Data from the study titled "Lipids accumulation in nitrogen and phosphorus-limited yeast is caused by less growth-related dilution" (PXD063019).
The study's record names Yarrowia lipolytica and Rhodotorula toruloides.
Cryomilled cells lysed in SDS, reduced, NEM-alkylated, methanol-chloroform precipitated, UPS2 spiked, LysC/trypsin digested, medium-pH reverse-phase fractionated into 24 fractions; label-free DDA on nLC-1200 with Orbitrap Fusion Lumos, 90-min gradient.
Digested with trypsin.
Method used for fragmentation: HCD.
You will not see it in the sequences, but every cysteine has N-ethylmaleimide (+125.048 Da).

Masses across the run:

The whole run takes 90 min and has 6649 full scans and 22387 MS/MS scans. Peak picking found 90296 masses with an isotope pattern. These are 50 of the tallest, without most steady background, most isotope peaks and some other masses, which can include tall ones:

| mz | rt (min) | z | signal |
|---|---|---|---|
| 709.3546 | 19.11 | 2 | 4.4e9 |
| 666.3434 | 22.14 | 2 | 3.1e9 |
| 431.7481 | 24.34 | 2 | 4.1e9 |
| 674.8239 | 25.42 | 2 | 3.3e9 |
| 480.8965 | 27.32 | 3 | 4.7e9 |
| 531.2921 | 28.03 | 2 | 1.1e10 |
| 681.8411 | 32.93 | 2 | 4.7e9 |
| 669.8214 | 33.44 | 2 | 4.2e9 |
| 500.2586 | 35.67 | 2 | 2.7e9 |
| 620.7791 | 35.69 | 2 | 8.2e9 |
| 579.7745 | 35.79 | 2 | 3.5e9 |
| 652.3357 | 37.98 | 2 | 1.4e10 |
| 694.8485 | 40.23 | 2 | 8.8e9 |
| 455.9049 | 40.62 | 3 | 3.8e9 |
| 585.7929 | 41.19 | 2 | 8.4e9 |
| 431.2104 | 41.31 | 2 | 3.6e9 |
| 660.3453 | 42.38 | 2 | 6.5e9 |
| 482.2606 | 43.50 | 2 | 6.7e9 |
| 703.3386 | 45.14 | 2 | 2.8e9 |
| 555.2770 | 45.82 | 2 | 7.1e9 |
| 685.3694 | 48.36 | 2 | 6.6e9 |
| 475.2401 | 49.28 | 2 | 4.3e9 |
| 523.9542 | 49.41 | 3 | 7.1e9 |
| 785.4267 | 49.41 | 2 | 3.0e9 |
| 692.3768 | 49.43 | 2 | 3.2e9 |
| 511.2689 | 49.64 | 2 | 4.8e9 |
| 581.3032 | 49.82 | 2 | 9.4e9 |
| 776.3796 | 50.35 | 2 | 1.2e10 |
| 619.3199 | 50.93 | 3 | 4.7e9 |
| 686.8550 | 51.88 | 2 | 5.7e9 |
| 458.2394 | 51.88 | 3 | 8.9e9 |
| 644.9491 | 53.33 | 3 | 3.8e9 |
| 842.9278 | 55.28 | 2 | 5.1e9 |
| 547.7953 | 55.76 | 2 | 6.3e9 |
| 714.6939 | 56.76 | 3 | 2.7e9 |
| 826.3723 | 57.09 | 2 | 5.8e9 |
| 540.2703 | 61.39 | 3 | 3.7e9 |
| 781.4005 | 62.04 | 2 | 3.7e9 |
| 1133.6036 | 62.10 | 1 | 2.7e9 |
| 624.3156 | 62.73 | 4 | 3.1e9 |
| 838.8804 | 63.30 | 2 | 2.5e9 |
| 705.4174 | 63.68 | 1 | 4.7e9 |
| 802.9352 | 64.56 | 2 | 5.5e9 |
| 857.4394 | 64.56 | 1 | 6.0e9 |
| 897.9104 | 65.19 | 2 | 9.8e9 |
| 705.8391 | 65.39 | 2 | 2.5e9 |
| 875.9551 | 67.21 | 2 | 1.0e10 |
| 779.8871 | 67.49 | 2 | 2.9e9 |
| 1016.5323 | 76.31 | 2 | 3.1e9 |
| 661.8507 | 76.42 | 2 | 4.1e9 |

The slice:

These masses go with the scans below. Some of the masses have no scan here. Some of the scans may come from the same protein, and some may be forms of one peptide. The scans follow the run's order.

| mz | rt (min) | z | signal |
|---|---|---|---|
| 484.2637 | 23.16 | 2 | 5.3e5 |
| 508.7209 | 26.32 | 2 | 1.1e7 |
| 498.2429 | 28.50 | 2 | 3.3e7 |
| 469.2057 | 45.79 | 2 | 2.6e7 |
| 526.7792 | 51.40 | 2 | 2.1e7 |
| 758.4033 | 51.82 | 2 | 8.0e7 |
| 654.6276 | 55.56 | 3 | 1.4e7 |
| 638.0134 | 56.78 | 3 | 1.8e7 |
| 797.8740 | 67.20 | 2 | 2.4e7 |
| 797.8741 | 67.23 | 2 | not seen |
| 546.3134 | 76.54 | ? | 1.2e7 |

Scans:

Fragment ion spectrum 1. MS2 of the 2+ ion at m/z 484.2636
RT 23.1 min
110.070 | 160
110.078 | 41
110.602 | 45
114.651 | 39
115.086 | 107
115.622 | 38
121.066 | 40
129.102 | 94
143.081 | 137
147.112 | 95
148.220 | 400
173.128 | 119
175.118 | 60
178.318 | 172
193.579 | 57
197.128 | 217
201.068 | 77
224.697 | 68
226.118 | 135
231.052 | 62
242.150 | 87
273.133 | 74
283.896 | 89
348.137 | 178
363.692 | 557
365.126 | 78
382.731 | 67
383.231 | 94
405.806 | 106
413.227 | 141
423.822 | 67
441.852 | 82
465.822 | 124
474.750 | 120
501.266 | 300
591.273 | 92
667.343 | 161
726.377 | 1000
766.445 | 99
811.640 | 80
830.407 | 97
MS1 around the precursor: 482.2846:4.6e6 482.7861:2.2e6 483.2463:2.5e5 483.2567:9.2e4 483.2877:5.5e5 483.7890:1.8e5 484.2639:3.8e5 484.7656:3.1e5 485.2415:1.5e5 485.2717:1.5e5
Assignment: AAVPQPDAAK
Chance of being right: 0.65
Other candidates: other (confidence 0.35)
Source protein: Phenylalanine ammonia lyase (FGENESH: predicted gene_1.66, A0A0K3C6W7), if the peptide is right
Fragment annotation: 147.112 is y1 | 501.266 is y5 | 726.377 is y7 | 363.692 is y7++ | 413.227 is y8++ | 143.081 is b2 | 242.150 is b3 | 129.102 is y1-H2O | 115.086 is a2 | 197.128 is int VP | 226.118 is int PQ

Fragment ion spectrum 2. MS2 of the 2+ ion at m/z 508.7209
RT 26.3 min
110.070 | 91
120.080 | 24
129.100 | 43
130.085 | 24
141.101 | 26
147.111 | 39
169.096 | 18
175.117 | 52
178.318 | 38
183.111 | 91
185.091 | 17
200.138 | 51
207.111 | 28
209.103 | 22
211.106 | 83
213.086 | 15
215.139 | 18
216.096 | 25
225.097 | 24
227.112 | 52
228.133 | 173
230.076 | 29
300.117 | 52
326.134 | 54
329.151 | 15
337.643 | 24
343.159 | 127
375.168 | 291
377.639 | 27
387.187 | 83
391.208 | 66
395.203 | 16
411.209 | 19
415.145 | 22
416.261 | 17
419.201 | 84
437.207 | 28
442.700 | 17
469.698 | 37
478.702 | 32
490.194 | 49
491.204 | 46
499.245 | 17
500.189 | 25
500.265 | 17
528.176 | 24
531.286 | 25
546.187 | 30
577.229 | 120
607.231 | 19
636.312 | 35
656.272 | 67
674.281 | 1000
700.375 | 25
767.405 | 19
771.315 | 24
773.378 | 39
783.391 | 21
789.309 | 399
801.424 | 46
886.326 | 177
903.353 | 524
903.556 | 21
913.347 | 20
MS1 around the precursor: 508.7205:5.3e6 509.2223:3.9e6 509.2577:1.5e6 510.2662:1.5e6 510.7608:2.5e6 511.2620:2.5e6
Assignment: INDPSDCK
Chance of being right: 0.99
Other candidates: none close
Source protein: ZZ-type domain-containing protein (FGENESH: predicted gene_8.162, A0A0K3CMQ8)
Fragment annotation: 147.111 is y1 | 375.168 is y2 | 490.194 is y3 | 577.229 is y4 | 674.281 is y5 | 337.643 is y5++ | 789.309 is y6 | 903.353 is y7 | 228.133 is b2 | 343.159 is b3 | 129.100 is y1-H2O | 130.085 is y1-NH3 | 656.272 is y5-H2O | 886.326 is y7-NH3 | 211.106 is b2-NH3 | 326.134 is b3-NH3 | 200.138 is a2 | 185.091 is int PS | 213.086 is int DP | 230.076 is int ND | 300.117 is int DPS | 415.145 is int DPSD | 528.176 is int PSDC

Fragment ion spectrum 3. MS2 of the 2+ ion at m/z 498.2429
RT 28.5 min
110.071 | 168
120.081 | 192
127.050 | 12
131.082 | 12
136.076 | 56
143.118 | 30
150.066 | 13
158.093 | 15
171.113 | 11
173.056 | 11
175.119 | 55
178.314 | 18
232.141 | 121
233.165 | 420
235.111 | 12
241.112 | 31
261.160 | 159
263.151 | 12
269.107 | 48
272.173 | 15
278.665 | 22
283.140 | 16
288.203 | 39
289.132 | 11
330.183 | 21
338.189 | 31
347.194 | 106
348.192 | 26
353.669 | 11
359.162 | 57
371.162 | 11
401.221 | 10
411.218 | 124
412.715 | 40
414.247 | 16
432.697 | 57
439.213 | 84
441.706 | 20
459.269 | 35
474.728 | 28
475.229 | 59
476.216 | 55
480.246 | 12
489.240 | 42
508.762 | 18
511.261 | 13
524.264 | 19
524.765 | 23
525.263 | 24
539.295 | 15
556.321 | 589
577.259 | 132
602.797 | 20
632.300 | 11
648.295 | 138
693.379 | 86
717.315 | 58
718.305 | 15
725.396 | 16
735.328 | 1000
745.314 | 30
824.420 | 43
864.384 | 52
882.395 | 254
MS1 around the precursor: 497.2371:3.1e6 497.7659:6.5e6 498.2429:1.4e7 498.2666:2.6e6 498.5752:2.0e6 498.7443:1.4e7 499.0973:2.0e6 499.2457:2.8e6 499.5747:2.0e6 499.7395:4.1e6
Assignment: IFSATEDGR
Chance of being right: 0.99
Other candidates: none close
Source protein: Pre-mRNA-splicing factor ATP-dependent RNA helicase PRP16 (FGENESH: predicted gene_8.129, A0A0K3CHJ6)
Fragment annotation: 175.119 is y1 | 232.141 is y2 | 577.259 is y5 | 289.132 is y5++ | 648.295 is y6 | 735.328 is y7 | 882.395 is y8 | 441.706 is y8++ | 261.160 is b2 | 348.192 is b3 | 158.093 is y1-NH3 | 717.315 is y7-H2O | 718.305 is y7-NH3 | 359.162 is y7-H2O++ | 864.384 is y8-H2O | 432.697 is y8-H2O++ | 330.183 is b3-H2O | 401.221 is b4-H2O | 233.165 is a2 | 489.240 is precursor-H2O++ | 173.056 is int DG | 120.081 is Imm-F

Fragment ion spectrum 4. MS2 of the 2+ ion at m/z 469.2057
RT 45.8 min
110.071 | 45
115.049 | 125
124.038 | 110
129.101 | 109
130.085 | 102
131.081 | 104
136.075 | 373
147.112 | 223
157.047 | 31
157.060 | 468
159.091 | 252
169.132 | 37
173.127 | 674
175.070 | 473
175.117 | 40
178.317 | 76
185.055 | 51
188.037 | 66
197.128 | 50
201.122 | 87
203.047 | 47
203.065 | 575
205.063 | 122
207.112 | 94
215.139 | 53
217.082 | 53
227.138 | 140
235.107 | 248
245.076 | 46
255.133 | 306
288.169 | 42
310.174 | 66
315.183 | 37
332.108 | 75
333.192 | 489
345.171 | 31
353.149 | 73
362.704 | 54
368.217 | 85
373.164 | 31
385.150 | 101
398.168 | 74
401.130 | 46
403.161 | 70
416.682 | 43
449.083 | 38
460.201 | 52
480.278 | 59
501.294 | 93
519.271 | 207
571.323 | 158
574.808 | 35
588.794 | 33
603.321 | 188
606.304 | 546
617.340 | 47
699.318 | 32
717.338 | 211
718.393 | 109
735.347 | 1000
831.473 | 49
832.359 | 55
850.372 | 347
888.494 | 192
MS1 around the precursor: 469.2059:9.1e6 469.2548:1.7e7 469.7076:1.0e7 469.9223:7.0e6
Assignment: SDESWWK
Chance of being right: 0.99
Other candidates: none close
Source protein: Actin cytoskeleton-regulatory complex protein PAN1 (FGENESH: predicted gene_11.110, A0A0K3CLC6)
Fragment annotation: 147.112 is y1 | 333.192 is y2 | 519.271 is y3 | 606.304 is y4 | 735.347 is y5 | 850.372 is y6 | 203.065 is b2 | 332.108 is b3 | 129.101 is y1-H2O | 130.085 is y1-NH3 | 315.183 is y2-H2O | 717.338 is y5-H2O | 832.359 is y6-H2O | 416.682 is y6-H2O++ | 185.055 is b2-H2O | 401.130 is b4-H2O | 175.070 is a2 | 460.201 is precursor-H2O++ | 217.082 is int ES | 245.076 is int DE | 345.171 is int WW-CO | 373.164 is int WW | 385.150 is int ESW-H2O | 403.161 is int ESW | 159.091 is Imm-W

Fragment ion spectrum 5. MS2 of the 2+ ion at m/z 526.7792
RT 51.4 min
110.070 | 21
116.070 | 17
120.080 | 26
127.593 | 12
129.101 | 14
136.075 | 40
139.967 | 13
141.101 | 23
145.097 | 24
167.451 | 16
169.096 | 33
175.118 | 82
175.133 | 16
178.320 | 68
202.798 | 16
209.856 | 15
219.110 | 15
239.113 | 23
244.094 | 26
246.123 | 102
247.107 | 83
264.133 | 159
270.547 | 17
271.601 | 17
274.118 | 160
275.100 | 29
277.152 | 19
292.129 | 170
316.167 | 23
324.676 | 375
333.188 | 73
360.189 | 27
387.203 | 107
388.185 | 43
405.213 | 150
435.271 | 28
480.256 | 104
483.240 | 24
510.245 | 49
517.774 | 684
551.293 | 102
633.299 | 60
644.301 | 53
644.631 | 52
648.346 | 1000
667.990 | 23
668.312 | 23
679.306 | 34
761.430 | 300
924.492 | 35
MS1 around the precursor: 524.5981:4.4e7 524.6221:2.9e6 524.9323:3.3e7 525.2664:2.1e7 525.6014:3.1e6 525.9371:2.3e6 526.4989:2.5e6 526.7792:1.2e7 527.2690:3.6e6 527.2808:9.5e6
Assignment: QYLPAFASR
Chance of being right: 0.99
Other candidates: none close
Source protein: Pre-mRNA-splicing factor ATP-dependent RNA helicase PRP16 (FGENESH: predicted gene_8.129, A0A0K3CHJ6)
Fragment annotation: 175.118 is y1 | 333.188 is y3 | 480.256 is y4 | 551.293 is y5 | 648.346 is y6 | 324.676 is y6++ | 761.430 is y7 | 924.492 is y8 | 292.129 is b2 | 405.213 is b3 | 274.118 is b2-H2O | 275.100 is b2-NH3 | 387.203 is b3-H2O | 388.185 is b3-NH3 | 264.133 is a2 | 517.774 is precursor-H2O++ | 141.101 is int PA-CO | 169.096 is int PA | 277.152 is int YL | 316.167 is int PAF | 120.080 is Imm-F | 136.075 is Imm-Y

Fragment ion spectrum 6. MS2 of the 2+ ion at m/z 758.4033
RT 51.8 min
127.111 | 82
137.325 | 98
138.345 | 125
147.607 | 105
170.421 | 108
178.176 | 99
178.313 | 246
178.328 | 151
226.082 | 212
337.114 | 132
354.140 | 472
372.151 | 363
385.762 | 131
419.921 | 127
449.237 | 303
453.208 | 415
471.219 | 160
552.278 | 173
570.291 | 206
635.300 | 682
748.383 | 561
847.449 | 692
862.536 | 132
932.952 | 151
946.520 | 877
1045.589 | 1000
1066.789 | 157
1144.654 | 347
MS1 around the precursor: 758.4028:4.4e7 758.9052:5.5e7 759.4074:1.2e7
Assignment: ENQVVVVIGETGSGK
Chance of being right: 0.99
Other candidates: none close
Source protein: Pre-mRNA-splicing factor ATP-dependent RNA helicase PRP16 (FGENESH: predicted gene_8.129, A0A0K3CHJ6)
Fragment annotation: 449.237 is y5 | 635.300 is y7 | 748.383 is y8 | 847.449 is y9 | 946.520 is y10 | 1045.589 is y11 | 1144.654 is y12 | 372.151 is b3 | 471.219 is b4 | 570.291 is b5 | 226.082 is b2-H2O | 354.140 is b3-H2O | 453.208 is b4-H2O | 552.278 is b5-H2O

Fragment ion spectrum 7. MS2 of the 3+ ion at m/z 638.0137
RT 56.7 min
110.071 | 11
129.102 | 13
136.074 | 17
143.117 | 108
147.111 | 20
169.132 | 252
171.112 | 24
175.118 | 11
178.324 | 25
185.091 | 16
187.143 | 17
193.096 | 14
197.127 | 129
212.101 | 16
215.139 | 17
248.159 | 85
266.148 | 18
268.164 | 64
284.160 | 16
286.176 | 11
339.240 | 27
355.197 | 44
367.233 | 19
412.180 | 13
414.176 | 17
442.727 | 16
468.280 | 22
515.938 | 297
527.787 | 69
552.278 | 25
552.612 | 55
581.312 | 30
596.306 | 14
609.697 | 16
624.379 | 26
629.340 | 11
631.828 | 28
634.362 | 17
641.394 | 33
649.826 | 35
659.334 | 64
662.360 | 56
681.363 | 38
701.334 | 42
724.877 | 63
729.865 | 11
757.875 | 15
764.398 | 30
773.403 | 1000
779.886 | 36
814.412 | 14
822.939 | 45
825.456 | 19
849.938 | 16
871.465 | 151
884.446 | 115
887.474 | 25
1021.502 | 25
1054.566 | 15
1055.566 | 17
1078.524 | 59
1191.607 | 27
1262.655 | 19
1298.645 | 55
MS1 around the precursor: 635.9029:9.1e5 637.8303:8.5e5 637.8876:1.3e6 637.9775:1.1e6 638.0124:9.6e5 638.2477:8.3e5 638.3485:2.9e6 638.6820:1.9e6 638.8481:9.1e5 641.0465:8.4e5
Assignment: GLPVPSVAIGHPQPAQDTK
Chance of being right: 0.99
Other candidates: none close
Source protein: Phenylalanine ammonia lyase (FGENESH: predicted gene_1.66, A0A0K3C6W7)
Fragment annotation: 147.111 is y1 | 248.159 is y2 | 659.334 is y6 | 884.446 is y8 | 442.727 is y8++ | 1021.502 is y9 | 1078.524 is y10 | 1191.607 is y11 | 596.306 is y11++ | 1262.655 is y12 | 631.828 is y12++ | 681.363 is y13++ | 724.877 is y14++ | 773.403 is y15++ | 822.939 is y16++ | 871.465 is y17++ | 581.312 is y17+++ | 171.112 is b2 | 268.164 is b3 | 367.233 is b4 | 129.102 is y1-H2O | 764.398 is y15-H2O++ | 143.117 is a2 | 339.240 is a4 | 169.132 is int PV-CO | 185.091 is int PS | 197.127 is int PV | 266.148 is int VPS-H2O | 284.160 is int VPS | 355.197 is int PSVA | 412.180 is int PAQD | 468.280 is int PSVAI | 110.071 is Imm-H

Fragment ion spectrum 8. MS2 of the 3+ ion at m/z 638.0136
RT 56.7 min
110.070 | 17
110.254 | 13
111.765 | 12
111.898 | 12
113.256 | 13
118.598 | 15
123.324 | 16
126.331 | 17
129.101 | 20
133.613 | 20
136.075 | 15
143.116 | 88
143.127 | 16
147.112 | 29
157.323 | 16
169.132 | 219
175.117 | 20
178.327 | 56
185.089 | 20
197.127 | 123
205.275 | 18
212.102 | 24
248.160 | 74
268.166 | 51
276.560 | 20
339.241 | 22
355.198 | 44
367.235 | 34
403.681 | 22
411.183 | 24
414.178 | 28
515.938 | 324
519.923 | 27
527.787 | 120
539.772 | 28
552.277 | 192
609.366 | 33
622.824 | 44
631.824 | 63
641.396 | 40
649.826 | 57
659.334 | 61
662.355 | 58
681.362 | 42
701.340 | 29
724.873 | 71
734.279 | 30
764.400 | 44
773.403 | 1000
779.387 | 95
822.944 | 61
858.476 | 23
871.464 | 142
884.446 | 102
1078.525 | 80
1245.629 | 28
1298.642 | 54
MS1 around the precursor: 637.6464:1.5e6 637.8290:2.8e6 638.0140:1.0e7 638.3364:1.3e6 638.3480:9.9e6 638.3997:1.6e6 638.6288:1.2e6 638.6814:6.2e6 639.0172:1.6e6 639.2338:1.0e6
Same precursor as scan 7 and at about the same time. Shared peaks include that scan's y8, y10, y12++, y13++, y14++, y15++, y16++ and y17++.
Assignment: GLPVPSVAIGHPQPAQDTK
Chance of being right: 0.99
Other candidates: none close
Source protein: Phenylalanine ammonia lyase (FGENESH: predicted gene_1.66, A0A0K3C6W7)
Fragment annotation: 147.112 is y1 | 248.160 is y2 | 659.334 is y6 | 884.446 is y8 | 1078.525 is y10 | 539.772 is y10++ | 631.824 is y12++ | 681.362 is y13++ | 724.873 is y14++ | 773.403 is y15++ | 822.944 is y16++ | 871.464 is y17++ | 268.166 is b3 | 367.235 is b4 | 129.101 is y1-H2O | 1245.629 is y12-NH3 | 622.824 is y12-H2O++ | 764.400 is y15-H2O++ | 143.116 is a2 | 339.241 is a4 | 169.132 is int PV-CO | 197.127 is int PV | 355.198 is int PSVA | 110.070 is Imm-H

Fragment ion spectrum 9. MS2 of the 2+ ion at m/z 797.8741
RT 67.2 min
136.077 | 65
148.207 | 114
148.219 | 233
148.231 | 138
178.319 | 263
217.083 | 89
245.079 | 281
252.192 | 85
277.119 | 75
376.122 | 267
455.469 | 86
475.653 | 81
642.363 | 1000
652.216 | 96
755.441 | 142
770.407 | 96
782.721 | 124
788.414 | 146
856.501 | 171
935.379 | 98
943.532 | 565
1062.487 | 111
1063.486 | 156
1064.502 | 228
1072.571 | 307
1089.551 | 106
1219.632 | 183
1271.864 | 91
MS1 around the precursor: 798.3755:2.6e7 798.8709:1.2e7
Assignment: DEMFESTIPEIQR
Chance of being right: 0.99
Other candidates: none close
Source protein: Pre-mRNA-splicing factor ATP-dependent RNA helicase PRP16 (FGENESH: predicted gene_8.129, A0A0K3CHJ6)
Fragment annotation: 642.363 is y5 | 755.441 is y6 | 856.501 is y7 | 943.532 is y8 | 1072.571 is y9 | 1219.632 is y10 | 245.079 is b2 | 376.122 is b3 | 652.216 is b5 | 935.379 is b8-H2O | 217.083 is a2 | 277.119 is int FE

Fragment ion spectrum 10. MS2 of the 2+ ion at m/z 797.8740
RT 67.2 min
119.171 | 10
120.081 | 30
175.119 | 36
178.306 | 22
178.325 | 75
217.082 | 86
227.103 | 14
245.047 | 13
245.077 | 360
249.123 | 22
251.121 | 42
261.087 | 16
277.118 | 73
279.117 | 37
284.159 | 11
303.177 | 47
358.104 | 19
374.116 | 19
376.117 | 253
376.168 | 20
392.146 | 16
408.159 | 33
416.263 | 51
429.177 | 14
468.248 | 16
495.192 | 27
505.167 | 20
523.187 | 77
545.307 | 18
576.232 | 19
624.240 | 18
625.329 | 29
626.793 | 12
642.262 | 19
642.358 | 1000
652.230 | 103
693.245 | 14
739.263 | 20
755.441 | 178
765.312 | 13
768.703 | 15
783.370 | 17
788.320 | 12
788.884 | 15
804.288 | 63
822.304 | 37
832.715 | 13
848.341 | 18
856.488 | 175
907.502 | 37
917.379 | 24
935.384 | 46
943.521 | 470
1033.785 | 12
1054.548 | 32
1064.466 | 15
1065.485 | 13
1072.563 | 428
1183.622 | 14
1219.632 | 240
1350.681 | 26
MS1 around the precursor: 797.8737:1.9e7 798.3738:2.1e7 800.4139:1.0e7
Same precursor as scan 9 and at about the same time. Recurring here: scan 9's b3, b5, y5, y6, y7, y8, y9 and y10.
Assignment: DEMFESTIPEIQR
Chance of being right: 0.99
Other candidates: none close
Source protein: Pre-mRNA-splicing factor ATP-dependent RNA helicase PRP16 (FGENESH: predicted gene_8.129, A0A0K3CHJ6)
Fragment annotation: 175.119 is y1 | 303.177 is y2 | 416.263 is y3 | 545.307 is y4 | 642.358 is y5 | 755.441 is y6 | 856.488 is y7 | 943.521 is y8 | 1072.563 is y9 | 1219.632 is y10 | 1350.681 is y11 | 245.077 is b2 | 376.117 is b3 | 523.187 is b4 | 652.230 is b5 | 739.263 is b6 | 625.329 is y5-NH3 | 1054.548 is y9-H2O | 358.104 is b3-H2O | 822.304 is b7-H2O | 935.384 is b8-H2O | 217.082 is a2 | 495.192 is a4 | 227.103 is int PE | 249.123 is int FE-CO | 251.121 is int MF-CO | 277.118 is int FE | 279.117 is int MF | 408.159 is int EMF | 468.248 is int PEIQ | 120.081 is Imm-F

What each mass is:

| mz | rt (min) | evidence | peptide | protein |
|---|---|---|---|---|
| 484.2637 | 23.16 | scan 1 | AAVPQPDAAK (uncertain) | Phenylalanine ammonia lyase (A0A0K3C6W7), if the peptide is right |
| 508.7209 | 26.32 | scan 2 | INDPSDCK | ZZ-type domain-containing protein (A0A0K3CMQ8) |
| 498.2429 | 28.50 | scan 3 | IFSATEDGR | Pre-mRNA-splicing factor ATP-dependent RNA helicase PRP16 (A0A0K3CHJ6) |
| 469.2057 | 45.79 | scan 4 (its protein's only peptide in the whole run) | SDESWWK | Actin cytoskeleton-regulatory complex protein PAN1 (A0A0K3CLC6) (rests on one peptide) |
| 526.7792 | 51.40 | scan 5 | QYLPAFASR | Pre-mRNA-splicing factor ATP-dependent RNA helicase PRP16 (A0A0K3CHJ6) |
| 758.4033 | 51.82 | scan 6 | ENQVVVVIGETGSGK | Pre-mRNA-splicing factor ATP-dependent RNA helicase PRP16 (A0A0K3CHJ6) |
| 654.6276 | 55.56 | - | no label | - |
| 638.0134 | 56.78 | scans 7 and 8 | GLPVPSVAIGHPQPAQDTK | Phenylalanine ammonia lyase (A0A0K3C6W7) |
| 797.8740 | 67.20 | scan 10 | DEMFESTIPEIQR | Pre-mRNA-splicing factor ATP-dependent RNA helicase PRP16 (A0A0K3CHJ6) |
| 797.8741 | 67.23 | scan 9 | DEMFESTIPEIQR | Pre-mRNA-splicing factor ATP-dependent RNA helicase PRP16 (A0A0K3CHJ6) |
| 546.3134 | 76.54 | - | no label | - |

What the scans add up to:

- Scans 3, 5, 6, 9 and 10: 4 peptides of Pre-mRNA-splicing factor ATP-dependent RNA helicase PRP16 (FGENESH: predicted gene_8.129, A0A0K3CHJ6). These scans cover residues 611-619, 628-642, 871-879 and 957-969 of its 1303 residues.